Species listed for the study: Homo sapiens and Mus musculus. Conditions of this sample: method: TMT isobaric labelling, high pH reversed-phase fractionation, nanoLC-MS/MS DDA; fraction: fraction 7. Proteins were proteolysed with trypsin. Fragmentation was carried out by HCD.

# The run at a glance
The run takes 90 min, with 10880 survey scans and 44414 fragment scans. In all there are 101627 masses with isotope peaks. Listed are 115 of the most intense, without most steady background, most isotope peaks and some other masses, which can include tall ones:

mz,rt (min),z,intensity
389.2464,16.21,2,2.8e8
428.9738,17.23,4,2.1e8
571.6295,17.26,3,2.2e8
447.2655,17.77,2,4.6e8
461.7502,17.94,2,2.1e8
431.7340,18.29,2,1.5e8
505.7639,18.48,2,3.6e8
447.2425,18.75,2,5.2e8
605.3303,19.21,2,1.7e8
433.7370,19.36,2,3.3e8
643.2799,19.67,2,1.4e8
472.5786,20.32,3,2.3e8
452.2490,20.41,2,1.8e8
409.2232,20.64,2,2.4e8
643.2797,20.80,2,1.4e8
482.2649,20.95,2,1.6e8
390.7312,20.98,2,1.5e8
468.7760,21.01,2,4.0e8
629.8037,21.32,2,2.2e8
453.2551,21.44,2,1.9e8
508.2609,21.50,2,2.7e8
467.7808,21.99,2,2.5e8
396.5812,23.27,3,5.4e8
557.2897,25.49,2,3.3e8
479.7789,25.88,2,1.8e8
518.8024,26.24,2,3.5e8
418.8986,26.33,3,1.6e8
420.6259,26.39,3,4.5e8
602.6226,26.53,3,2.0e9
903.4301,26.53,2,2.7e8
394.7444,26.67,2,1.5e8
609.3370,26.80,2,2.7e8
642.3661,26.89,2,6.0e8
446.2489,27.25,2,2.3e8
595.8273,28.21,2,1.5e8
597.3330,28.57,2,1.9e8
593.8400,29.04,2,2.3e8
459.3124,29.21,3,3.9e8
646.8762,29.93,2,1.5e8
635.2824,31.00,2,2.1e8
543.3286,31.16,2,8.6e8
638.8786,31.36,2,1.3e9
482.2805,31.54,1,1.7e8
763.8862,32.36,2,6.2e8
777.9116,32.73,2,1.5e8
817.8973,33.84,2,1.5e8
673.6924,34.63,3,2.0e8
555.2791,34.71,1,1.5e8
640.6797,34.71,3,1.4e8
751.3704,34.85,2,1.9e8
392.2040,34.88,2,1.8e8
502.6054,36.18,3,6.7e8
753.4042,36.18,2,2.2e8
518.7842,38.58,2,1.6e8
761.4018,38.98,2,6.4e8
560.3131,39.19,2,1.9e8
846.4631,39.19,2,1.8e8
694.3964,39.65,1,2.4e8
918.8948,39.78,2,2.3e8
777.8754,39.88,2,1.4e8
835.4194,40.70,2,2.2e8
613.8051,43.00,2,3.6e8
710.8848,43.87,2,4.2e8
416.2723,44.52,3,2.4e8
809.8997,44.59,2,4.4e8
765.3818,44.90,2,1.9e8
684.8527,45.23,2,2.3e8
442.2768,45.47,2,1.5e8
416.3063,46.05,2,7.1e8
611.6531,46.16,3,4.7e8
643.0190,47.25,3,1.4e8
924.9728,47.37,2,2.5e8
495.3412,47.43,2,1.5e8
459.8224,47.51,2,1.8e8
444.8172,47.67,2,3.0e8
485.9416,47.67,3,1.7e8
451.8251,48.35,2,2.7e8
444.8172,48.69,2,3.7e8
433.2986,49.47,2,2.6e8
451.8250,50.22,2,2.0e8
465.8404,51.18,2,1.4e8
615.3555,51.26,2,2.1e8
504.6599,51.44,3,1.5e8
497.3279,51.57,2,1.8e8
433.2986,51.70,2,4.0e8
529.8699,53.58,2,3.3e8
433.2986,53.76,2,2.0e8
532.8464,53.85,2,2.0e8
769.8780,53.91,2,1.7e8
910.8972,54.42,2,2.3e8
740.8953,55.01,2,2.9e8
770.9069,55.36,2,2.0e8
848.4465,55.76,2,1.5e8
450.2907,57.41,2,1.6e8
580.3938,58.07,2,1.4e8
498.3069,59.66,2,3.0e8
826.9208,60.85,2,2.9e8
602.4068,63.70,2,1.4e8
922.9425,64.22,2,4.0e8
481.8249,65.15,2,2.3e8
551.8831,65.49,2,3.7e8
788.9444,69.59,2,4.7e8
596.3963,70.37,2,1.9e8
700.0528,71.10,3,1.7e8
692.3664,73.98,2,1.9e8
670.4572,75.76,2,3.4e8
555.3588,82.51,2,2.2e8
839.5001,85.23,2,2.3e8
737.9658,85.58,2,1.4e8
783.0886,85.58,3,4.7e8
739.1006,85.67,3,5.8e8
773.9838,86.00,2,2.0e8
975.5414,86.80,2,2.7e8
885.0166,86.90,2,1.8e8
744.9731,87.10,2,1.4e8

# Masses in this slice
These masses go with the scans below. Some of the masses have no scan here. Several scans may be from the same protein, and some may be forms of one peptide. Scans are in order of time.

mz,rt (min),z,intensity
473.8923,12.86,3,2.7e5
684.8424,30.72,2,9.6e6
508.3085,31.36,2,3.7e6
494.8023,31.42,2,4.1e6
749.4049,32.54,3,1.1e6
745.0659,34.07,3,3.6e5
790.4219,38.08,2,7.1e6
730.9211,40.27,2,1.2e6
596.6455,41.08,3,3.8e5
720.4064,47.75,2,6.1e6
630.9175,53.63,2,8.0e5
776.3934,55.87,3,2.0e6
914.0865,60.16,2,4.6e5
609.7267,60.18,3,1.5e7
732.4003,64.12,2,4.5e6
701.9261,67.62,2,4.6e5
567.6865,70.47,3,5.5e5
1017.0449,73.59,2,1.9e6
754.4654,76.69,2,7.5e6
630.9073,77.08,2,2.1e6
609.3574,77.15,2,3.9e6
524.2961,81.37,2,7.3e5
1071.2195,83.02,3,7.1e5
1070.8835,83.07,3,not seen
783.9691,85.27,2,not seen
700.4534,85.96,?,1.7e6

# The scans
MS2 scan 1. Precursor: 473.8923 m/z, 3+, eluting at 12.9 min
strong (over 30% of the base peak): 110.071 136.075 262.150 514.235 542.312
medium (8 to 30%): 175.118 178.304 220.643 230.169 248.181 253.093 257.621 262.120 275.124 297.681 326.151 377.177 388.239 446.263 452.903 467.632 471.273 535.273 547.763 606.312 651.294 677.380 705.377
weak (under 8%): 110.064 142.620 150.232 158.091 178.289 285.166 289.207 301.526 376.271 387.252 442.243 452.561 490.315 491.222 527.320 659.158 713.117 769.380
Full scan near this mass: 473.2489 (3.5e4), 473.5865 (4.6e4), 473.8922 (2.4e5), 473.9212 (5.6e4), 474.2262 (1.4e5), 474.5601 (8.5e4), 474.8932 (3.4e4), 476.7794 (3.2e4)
Interpreted peaks: no ion series assigned
Interpretation: unassigned

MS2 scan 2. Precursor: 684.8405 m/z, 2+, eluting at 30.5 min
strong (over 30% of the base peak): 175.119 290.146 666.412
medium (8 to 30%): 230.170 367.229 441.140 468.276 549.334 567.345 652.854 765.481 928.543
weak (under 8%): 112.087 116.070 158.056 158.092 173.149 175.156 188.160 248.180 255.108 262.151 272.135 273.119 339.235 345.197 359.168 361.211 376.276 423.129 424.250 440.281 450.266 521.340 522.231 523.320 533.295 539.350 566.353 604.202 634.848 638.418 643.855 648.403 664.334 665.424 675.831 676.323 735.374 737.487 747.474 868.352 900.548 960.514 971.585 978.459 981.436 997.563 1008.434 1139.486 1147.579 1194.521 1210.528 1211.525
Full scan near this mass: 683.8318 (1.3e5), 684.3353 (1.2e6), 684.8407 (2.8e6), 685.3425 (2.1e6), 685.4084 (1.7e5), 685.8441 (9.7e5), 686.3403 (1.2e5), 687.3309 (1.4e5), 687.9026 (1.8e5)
Interpreted peaks: 175.119 y1, 290.146 y2, 441.140 y3, 604.202 y4, 367.229 b1, 468.276 b2, 567.345 b3, 666.412 b4, 765.481 b5, 928.543 b6, 158.092 y1-NH3, 272.135 y2-H2O, 273.119 y2-NH3, 423.129 y3-H2O, 450.266 b2-H2O, 549.334 b3-H2O, 648.403 b4-H2O, 747.474 b5-H2O, 339.235 a1, 440.281 a2, 539.350 a3, 638.418 a4, 737.487 a5, 900.548 a6, 675.831 precursor-H2O²⁺, 676.323 precursor-NH3²⁺, 112.087 immonium R-NH3, 230.170 intact tag
Interpretation: [TMT6plex]-HTVVVYC[Trioxidation]DR
Probability correct: 0.90

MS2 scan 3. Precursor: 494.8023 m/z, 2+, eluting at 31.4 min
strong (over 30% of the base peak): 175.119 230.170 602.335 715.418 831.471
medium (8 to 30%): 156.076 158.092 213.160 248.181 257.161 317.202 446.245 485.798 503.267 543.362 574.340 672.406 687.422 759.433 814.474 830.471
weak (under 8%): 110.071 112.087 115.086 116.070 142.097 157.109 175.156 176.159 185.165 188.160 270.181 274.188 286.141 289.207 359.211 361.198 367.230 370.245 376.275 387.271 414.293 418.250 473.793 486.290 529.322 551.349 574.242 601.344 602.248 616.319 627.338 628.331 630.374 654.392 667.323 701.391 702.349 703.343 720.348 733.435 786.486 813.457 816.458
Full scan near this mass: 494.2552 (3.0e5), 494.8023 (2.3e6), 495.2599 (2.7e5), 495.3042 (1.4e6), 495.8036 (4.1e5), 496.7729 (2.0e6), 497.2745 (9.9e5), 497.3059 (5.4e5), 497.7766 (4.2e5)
Interpreted peaks: 175.119 y1, 274.188 y2, 387.271 y3, 543.362 y5, 672.406 y6, 317.202 b1, 446.245 b2, 503.267 b3, 602.335 b4, 715.418 b5, 157.109 y1-H2O, 158.092 y1-NH3, 257.161 y2-NH3, 370.245 y3-NH3, 654.392 y6-H2O, 289.207 a1, 418.250 a2, 574.340 a4, 687.422 a5, 485.798 precursor-H2O²⁺, 486.290 precursor-NH3²⁺, 185.165 int(VL-CO), 213.160 int(VL), 270.181 int(GVL), 286.141 int(EGV), 112.087 immonium R-NH3, 230.170 intact tag
Interpretation: [TMT6plex]-SEGVLVR
Probability correct: 0.95

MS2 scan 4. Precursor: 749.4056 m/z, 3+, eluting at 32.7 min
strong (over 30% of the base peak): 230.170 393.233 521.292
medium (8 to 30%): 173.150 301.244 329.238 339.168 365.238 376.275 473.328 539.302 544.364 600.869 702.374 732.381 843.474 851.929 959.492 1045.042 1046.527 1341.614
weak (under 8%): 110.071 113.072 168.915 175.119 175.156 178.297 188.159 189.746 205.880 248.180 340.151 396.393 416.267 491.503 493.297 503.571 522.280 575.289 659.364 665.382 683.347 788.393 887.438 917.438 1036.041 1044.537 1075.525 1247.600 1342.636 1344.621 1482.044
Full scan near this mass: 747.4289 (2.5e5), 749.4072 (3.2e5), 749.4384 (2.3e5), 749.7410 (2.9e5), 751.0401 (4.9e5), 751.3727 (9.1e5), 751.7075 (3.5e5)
Interpreted peaks: 376.275 y1, 473.328 y2, 544.364 y3, 843.474 y6, 600.869 y7²⁺, 959.492 y13²⁺, 329.238 b1, 416.267 b2, 788.393 b5, 917.438 b6, 702.374 b8²⁺, 851.929 b11²⁺, 887.438 b12²⁺, 301.244 a1, 230.170 intact tag
Interpretation: [TMT6plex]-VSENEEEK[TMT6plex]PSDAPK[TMT6plex]
Probability correct: 0.99

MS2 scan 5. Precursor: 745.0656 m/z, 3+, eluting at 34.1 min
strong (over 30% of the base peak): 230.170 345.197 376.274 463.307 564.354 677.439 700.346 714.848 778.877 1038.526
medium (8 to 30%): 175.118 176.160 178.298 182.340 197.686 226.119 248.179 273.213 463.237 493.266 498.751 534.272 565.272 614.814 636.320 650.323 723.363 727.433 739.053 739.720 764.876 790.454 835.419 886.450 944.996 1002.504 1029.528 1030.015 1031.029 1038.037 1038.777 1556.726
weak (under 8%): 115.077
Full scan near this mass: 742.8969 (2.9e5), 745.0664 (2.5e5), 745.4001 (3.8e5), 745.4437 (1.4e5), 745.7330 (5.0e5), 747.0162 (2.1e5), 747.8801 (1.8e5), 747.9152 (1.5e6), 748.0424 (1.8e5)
Interpreted peaks: 376.274 y1, 463.307 y2, 564.354 y3, 677.439 y4, 944.996 y16²⁺, 345.197 b1, 614.814 b10²⁺, 650.323 b11²⁺, 714.848 b12²⁺, 778.877 b13²⁺, 835.419 b14²⁺, 700.346 b4-NH3, 463.237 b6-NH3²⁺, 498.751 b7-NH3²⁺, 534.272 b8-NH3²⁺, 739.053 precursor-H2O³⁺, 226.119 int(PQ), 230.170 intact tag
Interpretation: [TMT6plex]-DSERPQAASGAEQLTSK[TMT6plex]
Probability correct: 0.99

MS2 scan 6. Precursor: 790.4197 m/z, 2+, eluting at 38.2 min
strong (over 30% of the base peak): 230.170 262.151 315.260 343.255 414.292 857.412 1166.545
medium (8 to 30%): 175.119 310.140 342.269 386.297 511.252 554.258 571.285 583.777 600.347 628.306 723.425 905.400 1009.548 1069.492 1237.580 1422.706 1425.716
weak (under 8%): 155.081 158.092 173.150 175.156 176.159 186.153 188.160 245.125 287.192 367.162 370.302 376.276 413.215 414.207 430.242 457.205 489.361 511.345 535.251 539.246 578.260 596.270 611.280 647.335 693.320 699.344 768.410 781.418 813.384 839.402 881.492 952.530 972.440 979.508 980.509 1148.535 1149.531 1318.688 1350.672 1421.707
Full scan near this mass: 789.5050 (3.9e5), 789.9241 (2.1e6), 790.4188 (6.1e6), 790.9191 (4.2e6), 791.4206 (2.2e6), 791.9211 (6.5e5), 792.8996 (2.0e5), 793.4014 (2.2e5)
Interpreted peaks: 175.119 y1, 262.151 y2, 571.285 y5, 628.306 y6, 699.344 y7, 857.412 y9, 972.440 y10, 1069.492 y11, 535.251 y11²⁺, 1166.545 y12, 583.777 y12²⁺, 1237.580 y13, 343.255 b1, 414.292 b2, 511.345 b3, 723.425 b5, 881.492 b7, 952.530 b8, 1009.548 b9, 1318.688 b12, 158.092 y1-NH3, 245.125 y2-NH3, 457.205 y4-NH3, 554.258 y5-NH3, 611.280 y6-NH3, 839.402 y9-H2O, 1148.535 y12-H2O, 315.260 a1, 386.297 a2, 781.418 precursor-H2O²⁺, 155.081 int(GP), 310.140 int(PPD), 367.162 int(PPDG), 539.246 int(PPDGTA), 230.170 intact tag, 1149.531 y12-H2O 13C
Interpretation: [TMT6plex]-IAPPDGTAGPPDSR
Probability correct: 0.99

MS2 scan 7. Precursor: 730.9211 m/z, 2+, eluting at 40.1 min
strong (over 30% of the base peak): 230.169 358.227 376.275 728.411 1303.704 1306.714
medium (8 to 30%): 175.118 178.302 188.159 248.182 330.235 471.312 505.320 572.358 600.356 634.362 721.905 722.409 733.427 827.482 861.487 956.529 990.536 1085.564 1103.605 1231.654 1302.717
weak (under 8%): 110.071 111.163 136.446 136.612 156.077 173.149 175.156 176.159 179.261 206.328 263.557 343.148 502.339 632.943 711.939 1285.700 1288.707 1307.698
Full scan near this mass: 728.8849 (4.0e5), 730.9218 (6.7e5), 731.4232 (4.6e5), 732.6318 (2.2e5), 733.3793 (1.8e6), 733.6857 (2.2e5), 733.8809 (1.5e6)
Interpreted peaks: 376.275 y1, 505.320 y2, 634.362 y3, 733.427 y4, 861.487 y5, 990.536 y6, 1103.605 y7, 358.227 b1, 471.312 b2, 600.356 b3, 728.411 b4, 827.482 b5, 956.529 b6, 1085.564 b7, 330.235 a1, 572.358 a3, 721.905 precursor-H2O²⁺, 722.409 precursor-NH3²⁺, 230.169 intact tag
Interpretation: [TMT6plex]-QLEQVEEK[TMT6plex]
Probability correct: 0.99

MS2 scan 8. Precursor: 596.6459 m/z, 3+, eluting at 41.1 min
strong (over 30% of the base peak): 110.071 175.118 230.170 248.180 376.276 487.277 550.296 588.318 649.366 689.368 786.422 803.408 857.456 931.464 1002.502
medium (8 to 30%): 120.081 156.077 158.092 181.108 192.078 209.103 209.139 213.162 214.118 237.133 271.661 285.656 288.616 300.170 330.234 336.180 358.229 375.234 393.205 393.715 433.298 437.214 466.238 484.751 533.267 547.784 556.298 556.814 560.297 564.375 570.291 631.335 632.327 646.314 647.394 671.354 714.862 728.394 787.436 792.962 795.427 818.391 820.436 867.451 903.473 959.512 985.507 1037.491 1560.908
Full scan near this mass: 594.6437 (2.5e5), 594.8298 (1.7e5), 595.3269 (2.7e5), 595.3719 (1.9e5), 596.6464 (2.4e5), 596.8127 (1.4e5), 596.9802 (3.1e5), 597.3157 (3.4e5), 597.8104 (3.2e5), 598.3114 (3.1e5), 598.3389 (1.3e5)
Interpreted peaks: 175.118 y1, 437.214 y3, 550.296 y4, 649.366 y5, 786.422 y6, 393.715 y6²⁺, 857.456 y7, 985.507 y8, 358.229 b1, 487.277 b2, 588.318 b3, 689.368 b4, 803.408 b5, 931.464 b6, 1002.502 b7, 570.291 b8²⁺, 158.092 y1-NH3, 533.267 y4-NH3, 484.751 y8-NH3²⁺, 671.354 b4-H2O, 330.234 a1, 903.473 a6, 181.108 int(AH-CO), 209.103 int(AH), 209.139 int(HV-CO), 237.133 int(HV), 110.071 immonium H, 120.081 immonium F, 230.170 intact tag
Interpretation: [TMT6plex]-QETTNQAHVLFDR
Probability correct: 0.99

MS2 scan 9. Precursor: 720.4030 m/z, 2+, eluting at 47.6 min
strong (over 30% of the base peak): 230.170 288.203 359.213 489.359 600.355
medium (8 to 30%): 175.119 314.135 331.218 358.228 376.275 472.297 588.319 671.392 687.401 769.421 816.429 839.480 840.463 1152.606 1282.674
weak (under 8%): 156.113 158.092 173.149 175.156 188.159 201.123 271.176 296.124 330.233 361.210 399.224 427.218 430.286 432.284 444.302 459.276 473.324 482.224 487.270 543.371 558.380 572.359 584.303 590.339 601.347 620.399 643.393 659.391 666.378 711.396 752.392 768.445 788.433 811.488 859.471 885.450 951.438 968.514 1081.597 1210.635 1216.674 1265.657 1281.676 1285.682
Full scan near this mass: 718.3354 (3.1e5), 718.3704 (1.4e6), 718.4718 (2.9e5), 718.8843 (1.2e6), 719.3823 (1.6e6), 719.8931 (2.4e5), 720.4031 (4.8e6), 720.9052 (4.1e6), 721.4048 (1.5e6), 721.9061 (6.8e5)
Interpreted peaks: 175.119 y1, 288.203 y2, 769.421 y7, 840.463 y8, 968.514 y9, 1081.597 y10, 359.213 b1, 472.297 b2, 600.355 b3, 671.392 b4, 768.445 b5, 839.480 b6, 1152.606 b9, 158.092 y1-NH3, 271.176 y2-NH3, 584.303 y5-NH3, 752.392 y7-NH3, 331.218 a1, 444.302 a2, 572.359 a3, 643.393 a4, 811.488 a6, 711.396 precursor-H2O²⁺, 296.124 int(PTD-H2O), 314.135 int(PTD), 427.218 int(PTDI), 482.224 int(PAPTD), 230.170 intact tag
Interpretation: [TMT6plex]-EIQAPAPTDIR
Probability correct: 0.99

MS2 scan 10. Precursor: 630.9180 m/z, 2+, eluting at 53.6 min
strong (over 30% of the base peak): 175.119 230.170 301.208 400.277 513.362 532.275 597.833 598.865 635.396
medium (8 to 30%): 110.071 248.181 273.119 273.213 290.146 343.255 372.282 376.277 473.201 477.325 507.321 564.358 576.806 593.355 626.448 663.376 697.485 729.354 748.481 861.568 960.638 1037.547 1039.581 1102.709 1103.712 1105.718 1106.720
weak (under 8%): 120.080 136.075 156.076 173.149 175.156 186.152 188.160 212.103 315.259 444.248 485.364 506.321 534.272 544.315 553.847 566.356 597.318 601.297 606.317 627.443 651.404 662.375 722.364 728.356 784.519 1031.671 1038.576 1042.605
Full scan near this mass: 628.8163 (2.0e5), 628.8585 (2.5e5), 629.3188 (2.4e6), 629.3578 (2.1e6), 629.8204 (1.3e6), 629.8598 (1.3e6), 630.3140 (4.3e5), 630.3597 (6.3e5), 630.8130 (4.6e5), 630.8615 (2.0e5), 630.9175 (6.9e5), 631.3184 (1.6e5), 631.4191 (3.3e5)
Interpreted peaks: 376.277 y1, 477.325 y2, 564.358 y3, 635.396 y4, 748.481 y5, 861.568 y6, 960.638 y7, 301.208 b1, 400.277 b2, 513.362 b3, 626.448 b4, 697.485 b5, 784.519 b6, 273.213 a1, 372.282 a2, 485.364 a3, 230.170 intact tag
Interpretation: [TMT6plex]-AVLIASTK[TMT6plex]
Probability correct: 0.99

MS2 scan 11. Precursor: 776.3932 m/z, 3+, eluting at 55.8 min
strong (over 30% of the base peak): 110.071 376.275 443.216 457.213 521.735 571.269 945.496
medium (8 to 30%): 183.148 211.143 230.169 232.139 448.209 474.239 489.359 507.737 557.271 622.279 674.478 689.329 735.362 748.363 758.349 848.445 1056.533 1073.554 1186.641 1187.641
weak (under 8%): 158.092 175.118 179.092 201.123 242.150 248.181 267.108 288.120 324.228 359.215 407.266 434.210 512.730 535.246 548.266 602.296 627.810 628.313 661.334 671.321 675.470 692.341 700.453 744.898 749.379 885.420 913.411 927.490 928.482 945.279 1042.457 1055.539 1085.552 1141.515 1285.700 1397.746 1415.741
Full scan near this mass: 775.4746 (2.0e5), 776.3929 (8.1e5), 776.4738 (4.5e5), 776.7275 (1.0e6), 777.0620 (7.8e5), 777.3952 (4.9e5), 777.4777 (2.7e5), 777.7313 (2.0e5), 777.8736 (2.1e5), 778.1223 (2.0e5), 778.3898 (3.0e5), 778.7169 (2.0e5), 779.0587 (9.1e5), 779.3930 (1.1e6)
Interpreted peaks: 175.118 y1, 232.139 y2, 448.209 y4, 535.246 y5, 622.279 y6, 735.362 y7, 848.445 y8, 945.496 y9, 1073.554 y10, 1186.641 y11, 1285.700 y12, 359.215 b1, 474.239 b2, 602.296 b3, 689.329 b4, 913.411 b6, 457.213 b6²⁺, 1042.457 b7, 521.735 b7²⁺, 571.269 b8²⁺, 627.810 b9²⁺, 158.092 y1-NH3, 927.490 y9-H2O, 1055.539 y10-H2O, 1056.533 y10-NH3, 671.321 b4-H2O, 758.349 b5-H2O, 512.730 b7-H2O²⁺, 661.334 a4, 885.420 a6, 183.148 int(PL-CO), 201.123 int(LS), 211.143 int(PL), 242.150 int(LQ), 267.108 int(HE), 324.228 int(PLL), 110.071 immonium H, 230.169 intact tag, 628.313 b9²⁺ 13C, 1187.641 y11 13C
Interpretation: [TMT6plex]-EDQSSHEVLQPLLSSSEGR
Probability correct: 0.99

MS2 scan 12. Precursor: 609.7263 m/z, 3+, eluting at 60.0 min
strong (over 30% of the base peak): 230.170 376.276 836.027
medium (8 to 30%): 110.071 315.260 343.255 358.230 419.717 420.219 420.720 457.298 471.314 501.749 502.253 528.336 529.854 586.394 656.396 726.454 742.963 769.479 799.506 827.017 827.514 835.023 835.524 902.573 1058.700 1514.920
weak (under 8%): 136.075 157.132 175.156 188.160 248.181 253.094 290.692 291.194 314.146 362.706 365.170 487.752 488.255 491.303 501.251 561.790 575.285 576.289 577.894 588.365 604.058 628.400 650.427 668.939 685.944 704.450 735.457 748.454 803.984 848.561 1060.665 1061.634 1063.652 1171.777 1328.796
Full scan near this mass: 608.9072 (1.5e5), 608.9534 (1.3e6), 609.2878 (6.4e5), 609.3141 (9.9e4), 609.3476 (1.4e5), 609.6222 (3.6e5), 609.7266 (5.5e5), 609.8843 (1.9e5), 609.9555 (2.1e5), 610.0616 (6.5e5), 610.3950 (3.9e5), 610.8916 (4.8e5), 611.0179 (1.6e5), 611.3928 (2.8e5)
Interpreted peaks: 376.276 y1, 491.303 y2, 848.561 y3, 1058.700 y5, 529.854 y5²⁺, 1171.777 y6, 586.394 y6²⁺, 650.427 y7²⁺, 685.944 y8²⁺, 742.963 y9²⁺, 343.255 b1, 457.298 b2, 528.336 b3, 656.396 b4, 769.479 b5, 668.939 b8²⁺, 726.454 b9²⁺, 315.260 a1, 628.400 a4, 604.058 precursor-NH3³⁺, 314.146 int(NAQ), 230.170 intact tag
Interpretation: [TMT6plex]-INAQLPLK[TMT6plex]DK[TMT6plex]
Probability correct: 0.99

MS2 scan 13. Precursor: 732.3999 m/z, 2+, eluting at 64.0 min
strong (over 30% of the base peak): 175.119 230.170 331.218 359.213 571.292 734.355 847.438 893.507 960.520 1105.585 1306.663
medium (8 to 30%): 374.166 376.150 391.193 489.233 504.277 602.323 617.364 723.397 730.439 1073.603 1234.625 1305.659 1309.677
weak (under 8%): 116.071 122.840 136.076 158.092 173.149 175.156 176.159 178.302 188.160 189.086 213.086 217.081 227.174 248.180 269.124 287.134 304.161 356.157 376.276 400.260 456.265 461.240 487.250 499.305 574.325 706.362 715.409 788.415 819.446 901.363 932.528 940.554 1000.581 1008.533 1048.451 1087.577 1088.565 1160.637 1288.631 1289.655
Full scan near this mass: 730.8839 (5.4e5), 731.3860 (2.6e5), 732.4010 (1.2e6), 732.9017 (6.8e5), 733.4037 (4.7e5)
Interpreted peaks: 175.119 y1, 304.161 y2, 391.193 y3, 504.277 y4, 617.364 y5, 730.439 y6, 893.507 y7, 1008.533 y8, 1105.585 y9, 359.213 b1, 456.265 b2, 571.292 b3, 734.355 b4, 847.438 b5, 960.520 b6, 1073.603 b7, 1160.637 b8, 158.092 y1-NH3, 287.134 y2-NH3, 374.166 y3-NH3, 487.250 y4-NH3, 1087.577 y9-H2O, 1088.565 y9-NH3, 331.218 a1, 706.362 a4, 819.446 a5, 932.528 a6, 723.397 precursor-H2O²⁺, 189.086 int(SE-CO), 213.086 int(PD), 217.081 int(SE), 227.174 int(IL), 376.150 int(PDY), 489.233 int(PDYI), 136.076 immonium Y, 230.170 intact tag
Interpretation: [TMT6plex]-EPDYILLSER
Probability correct: 0.99

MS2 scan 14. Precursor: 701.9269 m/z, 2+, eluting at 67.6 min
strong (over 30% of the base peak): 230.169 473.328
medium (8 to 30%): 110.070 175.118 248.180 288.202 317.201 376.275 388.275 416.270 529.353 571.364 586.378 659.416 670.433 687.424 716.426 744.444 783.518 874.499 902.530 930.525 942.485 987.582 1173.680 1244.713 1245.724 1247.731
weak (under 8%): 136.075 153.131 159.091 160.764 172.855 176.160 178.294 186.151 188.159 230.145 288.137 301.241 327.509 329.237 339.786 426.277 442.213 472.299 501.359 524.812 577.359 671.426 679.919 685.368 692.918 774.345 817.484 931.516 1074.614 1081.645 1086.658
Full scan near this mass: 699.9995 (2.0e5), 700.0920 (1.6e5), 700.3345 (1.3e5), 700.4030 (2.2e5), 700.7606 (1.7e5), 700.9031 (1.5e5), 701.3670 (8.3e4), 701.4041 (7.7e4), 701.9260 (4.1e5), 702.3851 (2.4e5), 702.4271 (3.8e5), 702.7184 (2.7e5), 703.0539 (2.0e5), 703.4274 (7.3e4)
Interpreted peaks: 376.275 y1, 473.328 y2, 659.416 y3, 716.426 y4, 817.484 y5, 874.499 y6, 987.582 y7, 1086.658 y8, 317.201 b1, 416.270 b2, 529.353 b3, 586.378 b4, 687.424 b5, 744.444 b6, 930.525 b7, 388.275 a2, 501.359 a3, 902.530 a7, 692.918 precursor-H2O²⁺, 159.091 immonium W, 230.169 intact tag
Interpretation: [TMT6plex]-SVLGTGWPK[TMT6plex]
Probability correct: 0.99
Probably co-isolated: [TMT6plex]-EIVVIHQDPEALEDIR, 3+, precursor 702.39. Ions: 175.118 y1, 288.202 y2, 472.299 b2, 571.364 b3, 670.433 b4, 783.518 b5, 942.485 y8

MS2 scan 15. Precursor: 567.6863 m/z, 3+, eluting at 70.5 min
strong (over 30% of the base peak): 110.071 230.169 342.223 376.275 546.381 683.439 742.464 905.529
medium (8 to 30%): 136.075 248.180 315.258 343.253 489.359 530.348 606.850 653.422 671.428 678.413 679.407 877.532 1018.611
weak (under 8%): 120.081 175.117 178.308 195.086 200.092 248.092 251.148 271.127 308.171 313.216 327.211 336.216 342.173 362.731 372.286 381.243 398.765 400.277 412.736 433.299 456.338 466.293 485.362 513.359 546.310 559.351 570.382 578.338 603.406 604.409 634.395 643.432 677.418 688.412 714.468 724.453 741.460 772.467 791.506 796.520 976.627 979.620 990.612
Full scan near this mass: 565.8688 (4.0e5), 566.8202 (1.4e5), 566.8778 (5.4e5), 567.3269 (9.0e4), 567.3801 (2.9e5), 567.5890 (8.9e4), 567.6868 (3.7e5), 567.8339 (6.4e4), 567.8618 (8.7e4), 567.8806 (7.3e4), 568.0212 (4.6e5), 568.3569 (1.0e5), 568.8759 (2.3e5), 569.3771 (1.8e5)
Interpreted peaks: 376.275 y1, 489.359 y2, 546.381 y3, 683.439 y4, 342.223 y4²⁺, 796.520 y5, 398.765 y5²⁺, 343.253 b1, 400.277 b2, 513.359 b3, 570.382 b4, 671.428 b5, 742.464 b6, 905.529 b7, 1018.611 b8, 578.338 b9²⁺, 606.850 b10²⁺, 653.422 b5-H2O, 724.453 b6-H2O, 315.258 a1, 485.362 a3, 643.432 a5, 714.468 a6, 877.532 a7, 990.612 a8, 195.086 int(HG), 251.148 int(IH), 308.171 int(IHG), 110.071 immonium H, 136.075 immonium Y, 230.169 intact tag
Interpretation: [TMT6plex]-LGLGTAYIHGIK[TMT6plex]
Probability correct: 0.99

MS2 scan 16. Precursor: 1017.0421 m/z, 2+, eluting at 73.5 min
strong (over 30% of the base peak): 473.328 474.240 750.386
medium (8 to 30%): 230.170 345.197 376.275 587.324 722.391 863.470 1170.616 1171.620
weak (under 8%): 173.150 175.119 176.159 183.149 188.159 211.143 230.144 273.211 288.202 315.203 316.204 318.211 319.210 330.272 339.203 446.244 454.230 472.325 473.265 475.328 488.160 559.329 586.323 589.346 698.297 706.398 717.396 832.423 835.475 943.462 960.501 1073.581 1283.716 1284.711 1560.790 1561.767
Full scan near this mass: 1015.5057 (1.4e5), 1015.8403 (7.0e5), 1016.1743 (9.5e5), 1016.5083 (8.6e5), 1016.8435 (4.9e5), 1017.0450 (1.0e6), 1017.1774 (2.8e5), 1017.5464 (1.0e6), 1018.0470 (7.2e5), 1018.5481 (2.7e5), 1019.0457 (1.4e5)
Interpreted peaks: 376.275 y1, 473.328 y2, 717.396 y4, 832.423 y5, 1073.581 y7, 1170.616 y8, 1283.716 y9, 345.197 b1, 474.240 b2, 587.324 b3, 750.386 b4, 863.470 b5, 943.462 y6-NH3, 446.244 a2, 559.329 a3, 722.391 a4, 835.475 a5, 183.149 int(IP-CO), 211.143 int(IP), 339.203 int(PLQ), 454.230 int(PLQD), 488.160 int(QDED), 698.297 int(PLQDED), 230.170 intact tag, 1171.620 y8 13C, 1284.711 y9 13C
Interpretation: [TMT6plex]-DEIYIPLQDEDPK[TMT6plex]
Probability correct: 0.99

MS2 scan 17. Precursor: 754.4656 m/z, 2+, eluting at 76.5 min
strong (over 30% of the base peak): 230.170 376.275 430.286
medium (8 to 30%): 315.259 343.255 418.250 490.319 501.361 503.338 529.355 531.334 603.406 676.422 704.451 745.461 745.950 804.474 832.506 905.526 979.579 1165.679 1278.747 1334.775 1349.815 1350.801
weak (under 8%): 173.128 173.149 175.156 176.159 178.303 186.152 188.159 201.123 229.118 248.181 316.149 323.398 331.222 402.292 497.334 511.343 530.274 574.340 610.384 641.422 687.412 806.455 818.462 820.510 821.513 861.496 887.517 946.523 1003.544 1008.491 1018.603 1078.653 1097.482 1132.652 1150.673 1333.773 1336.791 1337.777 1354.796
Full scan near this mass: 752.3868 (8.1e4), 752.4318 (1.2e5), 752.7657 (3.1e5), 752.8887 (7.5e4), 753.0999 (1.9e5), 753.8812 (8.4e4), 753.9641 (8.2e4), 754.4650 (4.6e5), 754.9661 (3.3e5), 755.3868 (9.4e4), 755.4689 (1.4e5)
Interpreted peaks: 376.275 y1, 490.319 y2, 603.406 y3, 704.451 y4, 832.506 y5, 979.579 y6, 1078.653 y7, 1165.679 y8, 343.255 b1, 430.286 b2, 529.355 b3, 676.422 b4, 804.474 b5, 905.526 b6, 1018.603 b7, 1132.652 b8, 574.340 y8-H2O²⁺, 511.343 b3-H2O, 887.517 b6-H2O, 315.259 a1, 402.292 a2, 501.361 a3, 745.461 precursor-H2O²⁺, 745.950 precursor-NH3²⁺, 230.170 intact tag
Interpretation: [TMT6plex]-LSVFQTINK[TMT6plex]
Probability correct: 0.99

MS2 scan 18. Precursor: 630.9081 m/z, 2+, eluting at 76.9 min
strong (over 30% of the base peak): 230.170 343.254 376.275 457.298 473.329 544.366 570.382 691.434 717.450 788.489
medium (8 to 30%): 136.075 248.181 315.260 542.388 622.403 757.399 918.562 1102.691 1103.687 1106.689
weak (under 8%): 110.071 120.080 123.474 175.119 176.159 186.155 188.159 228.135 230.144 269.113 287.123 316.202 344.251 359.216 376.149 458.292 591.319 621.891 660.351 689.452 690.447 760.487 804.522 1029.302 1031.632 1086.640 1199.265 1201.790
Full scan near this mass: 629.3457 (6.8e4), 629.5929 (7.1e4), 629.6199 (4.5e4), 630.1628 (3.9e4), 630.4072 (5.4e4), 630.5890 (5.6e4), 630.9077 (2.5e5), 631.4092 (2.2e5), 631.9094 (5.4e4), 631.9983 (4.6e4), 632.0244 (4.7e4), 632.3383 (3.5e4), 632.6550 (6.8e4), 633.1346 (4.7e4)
Interpreted peaks: 376.275 y1, 473.329 y2, 544.366 y3, 691.434 y4, 804.522 y5, 918.562 y6, 343.254 b1, 457.298 b2, 570.382 b3, 717.450 b4, 788.489 b5, 315.260 a1, 542.388 a3, 689.452 a4, 760.487 a5, 228.135 int(NI), 120.080 immonium F, 230.170 intact tag
Interpretation: [TMT6plex]-LNIFAPK[TMT6plex]
Probability correct: 0.99

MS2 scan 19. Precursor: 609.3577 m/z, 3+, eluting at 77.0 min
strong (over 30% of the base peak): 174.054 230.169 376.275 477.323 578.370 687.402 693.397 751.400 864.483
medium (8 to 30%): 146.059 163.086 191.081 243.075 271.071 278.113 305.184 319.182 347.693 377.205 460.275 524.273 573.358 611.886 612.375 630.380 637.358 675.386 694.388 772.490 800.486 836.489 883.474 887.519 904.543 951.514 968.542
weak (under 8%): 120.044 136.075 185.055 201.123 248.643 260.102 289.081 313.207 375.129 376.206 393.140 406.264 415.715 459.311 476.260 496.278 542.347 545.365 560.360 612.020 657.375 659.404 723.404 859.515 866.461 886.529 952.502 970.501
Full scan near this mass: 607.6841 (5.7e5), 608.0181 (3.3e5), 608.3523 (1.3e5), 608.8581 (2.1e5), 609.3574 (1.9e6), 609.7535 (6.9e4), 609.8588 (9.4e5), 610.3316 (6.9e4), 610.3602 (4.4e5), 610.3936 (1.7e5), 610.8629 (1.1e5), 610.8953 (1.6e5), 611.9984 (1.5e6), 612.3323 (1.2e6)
Interpreted peaks: no ion series assigned
Interpretation: unidentified

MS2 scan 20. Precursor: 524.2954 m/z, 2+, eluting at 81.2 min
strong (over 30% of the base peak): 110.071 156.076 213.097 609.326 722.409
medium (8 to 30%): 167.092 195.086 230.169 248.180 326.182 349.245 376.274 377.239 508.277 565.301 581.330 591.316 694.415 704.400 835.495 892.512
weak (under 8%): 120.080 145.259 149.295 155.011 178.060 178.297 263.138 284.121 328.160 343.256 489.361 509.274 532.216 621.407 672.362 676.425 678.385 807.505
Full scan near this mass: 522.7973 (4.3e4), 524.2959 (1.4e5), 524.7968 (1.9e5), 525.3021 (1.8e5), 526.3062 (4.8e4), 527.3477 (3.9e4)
Interpreted peaks: 156.076 y1, 213.097 y2, 326.182 y3, 377.239 b1, 508.277 b2, 609.326 b3, 722.409 b4, 835.495 b5, 892.512 b6, 195.086 y2-H2O, 591.316 b3-H2O, 704.400 b4-H2O, 349.245 a1, 581.330 a3, 694.415 a4, 110.071 immonium H, 120.080 immonium F, 230.169 intact tag
Interpretation: [TMT6plex]-FMTLLGH
Probability correct: 0.99

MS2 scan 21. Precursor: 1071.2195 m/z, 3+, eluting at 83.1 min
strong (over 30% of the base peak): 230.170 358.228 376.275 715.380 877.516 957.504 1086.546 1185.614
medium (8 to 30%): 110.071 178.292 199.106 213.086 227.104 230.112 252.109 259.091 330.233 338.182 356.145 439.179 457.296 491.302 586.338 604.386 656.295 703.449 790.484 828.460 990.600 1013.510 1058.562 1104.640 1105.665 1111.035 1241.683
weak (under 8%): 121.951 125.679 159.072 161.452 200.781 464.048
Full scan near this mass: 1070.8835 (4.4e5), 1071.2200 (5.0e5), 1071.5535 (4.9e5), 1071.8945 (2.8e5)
Interpreted peaks: 376.275 y1, 491.302 y2, 604.386 y3, 703.449 y4, 790.484 y5, 877.516 y6, 990.600 y7, 1104.640 y8, 1013.510 y16²⁺, 358.228 b1, 457.296 b2, 586.338 b3, 715.380 b4, 828.460 b5, 957.504 b6, 1086.546 b7, 1185.614 b8, 1111.035 b17²⁺, 330.233 a1, 199.106 int(PE-CO), 227.104 int(PE), 230.112 int(TQ), 252.109 int(HN), 259.091 int(EE), 356.145 int(PEE), 110.071 immonium H, 230.170 intact tag
Interpretation: [TMT6plex]-QVEELEEVPEETQAEHNLSSVLDK[TMT6plex] as its M+1 isotope
Probability correct: 0.99

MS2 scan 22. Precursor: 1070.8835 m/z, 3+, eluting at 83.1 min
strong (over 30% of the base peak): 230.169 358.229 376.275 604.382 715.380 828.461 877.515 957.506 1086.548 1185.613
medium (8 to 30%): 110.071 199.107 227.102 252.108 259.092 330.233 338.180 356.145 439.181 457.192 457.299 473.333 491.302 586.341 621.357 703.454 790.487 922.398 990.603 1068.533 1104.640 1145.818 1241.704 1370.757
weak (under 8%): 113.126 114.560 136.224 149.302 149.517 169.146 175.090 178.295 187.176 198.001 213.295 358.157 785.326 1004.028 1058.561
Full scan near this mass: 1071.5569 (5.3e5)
Interpreted peaks: 376.275 y1, 491.302 y2, 604.382 y3, 703.454 y4, 790.487 y5, 877.515 y6, 990.603 y7, 1104.640 y8, 1241.704 y9, 621.357 y9²⁺, 1370.757 y10, 358.229 b1, 457.299 b2, 586.341 b3, 715.380 b4, 828.461 b5, 957.506 b6, 1086.548 b7, 1185.613 b8, 1068.533 b7-H2O, 330.233 a1, 1058.561 a7, 199.107 int(PE-CO), 227.102 int(PE), 252.108 int(HN), 259.092 int(EE), 356.145 int(PEE), 457.192 int(PEET), 110.071 immonium H, 230.169 intact tag
Interpretation: [TMT6plex]-QVEELEEVPEETQAEHNLSSVLDK[TMT6plex]
Probability correct: 0.99

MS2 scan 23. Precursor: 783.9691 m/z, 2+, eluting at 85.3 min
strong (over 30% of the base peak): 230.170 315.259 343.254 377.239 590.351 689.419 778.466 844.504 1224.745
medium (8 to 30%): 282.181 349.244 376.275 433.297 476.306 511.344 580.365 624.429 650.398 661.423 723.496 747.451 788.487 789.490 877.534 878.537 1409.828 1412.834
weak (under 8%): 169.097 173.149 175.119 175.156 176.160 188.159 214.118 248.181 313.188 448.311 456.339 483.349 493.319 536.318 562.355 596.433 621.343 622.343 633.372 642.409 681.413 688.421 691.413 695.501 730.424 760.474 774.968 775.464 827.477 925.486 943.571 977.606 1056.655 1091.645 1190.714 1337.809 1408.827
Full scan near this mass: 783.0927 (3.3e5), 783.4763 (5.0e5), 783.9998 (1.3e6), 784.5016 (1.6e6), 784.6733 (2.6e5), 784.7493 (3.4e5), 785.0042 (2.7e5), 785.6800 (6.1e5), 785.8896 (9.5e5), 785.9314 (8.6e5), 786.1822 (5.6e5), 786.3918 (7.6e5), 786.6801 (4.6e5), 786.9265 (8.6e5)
Interpreted peaks: 376.275 y1, 433.297 y2, 580.365 y3, 681.413 y4, 778.466 y5, 877.534 y6, 377.239 b1, 476.306 b2, 590.351 b3, 689.419 b4, 788.487 b5, 349.244 a1, 448.311 a2, 562.355 a3, 661.423 a4, 774.968 precursor-NH3²⁺, 313.188 int(VNV), 230.170 intact tag, 775.464 precursor-NH3²⁺ 13C, 789.490 b5 13C, 878.537 y6 13C
Interpretation: [TMT6plex]-FVNVVPTFGK[TMT6plex] as its M+1 isotope
Probability correct: 0.90

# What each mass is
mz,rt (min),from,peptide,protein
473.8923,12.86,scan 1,unknown,-
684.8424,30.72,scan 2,[TMT6plex]-HTVVVYC[Trioxidation]DR,Dcakd
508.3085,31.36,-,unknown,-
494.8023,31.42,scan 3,[TMT6plex]-SEGVLVR,Hectd4
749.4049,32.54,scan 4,[TMT6plex]-VSENEEEK[TMT6plex]PSDAPK[TMT6plex],Mical3
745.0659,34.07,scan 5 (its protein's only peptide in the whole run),[TMT6plex]-DSERPQAASGAEQLTSK[TMT6plex],Cenpe (rests on one peptide)
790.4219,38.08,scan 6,[TMT6plex]-IAPPDGTAGPPDSR,Hectd4
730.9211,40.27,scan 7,[TMT6plex]-QLEQVEEK[TMT6plex],Mical3
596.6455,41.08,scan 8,[TMT6plex]-QETTNQAHVLFDR,Mical3
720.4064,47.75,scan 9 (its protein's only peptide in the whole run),[TMT6plex]-EIQAPAPTDIR,Rrp9 (rests on one peptide)
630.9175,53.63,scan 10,[TMT6plex]-AVLIASTK[TMT6plex],Mical3
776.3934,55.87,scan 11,[TMT6plex]-EDQSSHEVLQPLLSSSEGR,Hectd4
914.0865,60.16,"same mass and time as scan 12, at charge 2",[TMT6plex]-INAQLPLK[TMT6plex]DK[TMT6plex],Dcakd
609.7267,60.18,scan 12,[TMT6plex]-INAQLPLK[TMT6plex]DK[TMT6plex],Dcakd
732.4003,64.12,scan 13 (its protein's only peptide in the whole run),[TMT6plex]-EPDYILLSER,Stau2 (rests on one peptide)
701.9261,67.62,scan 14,[TMT6plex]-SVLGTGWPK[TMT6plex],Hectd4
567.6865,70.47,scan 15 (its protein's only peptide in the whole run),[TMT6plex]-LGLGTAYIHGIK[TMT6plex],Dpm1 (rests on one peptide)
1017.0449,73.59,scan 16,[TMT6plex]-DEIYIPLQDEDPK[TMT6plex],Hectd4
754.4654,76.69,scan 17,[TMT6plex]-LSVFQTINK[TMT6plex],Slc16a1
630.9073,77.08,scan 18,[TMT6plex]-LNIFAPK[TMT6plex],Hectd4 (or a close relative)
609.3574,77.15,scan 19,unknown,-
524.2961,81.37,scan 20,[TMT6plex]-FMTLLGH,Ogdhl
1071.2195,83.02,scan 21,[TMT6plex]-QVEELEEVPEETQAEHNLSSVLDK[TMT6plex] as its M+1 isotope,Mical3
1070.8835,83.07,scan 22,[TMT6plex]-QVEELEEVPEETQAEHNLSSVLDK[TMT6plex],Mical3
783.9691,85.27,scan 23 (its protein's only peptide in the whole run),[TMT6plex]-FVNVVPTFGK[TMT6plex] as its M+1 isotope,Fau (rests on one peptide)
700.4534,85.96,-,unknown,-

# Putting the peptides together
- Scans 2 and 12: 2 peptides of Dephospho-CoA kinase domain-containing protein (Dcakd, Q8BHC4). These scans cover residues 129-137 and 159-168 of its 231 residues.
- Scans 3, 6, 11, 14, 16 and 18: 6 peptides of HECT domain E3 ubiquitin protein ligase 4 (Hectd4, E9Q2E4). These scans cover residues 1138-1146, 1960-1978, 2816-2822, 2876-2882, 3431-3443 and 4366-4379 of its 4418 residues. 1 of the peptides could also come from a close relative.
- Scans 4, 7, 8, 10, 21 and 22: 5 peptides of [F-actin]-monooxygenase MICAL3 (Mical3, Q8CJ19). These scans cover residues 6-18, 641-648, 902-925, 1130-1143 and 1848-1855 of its 1993 residues.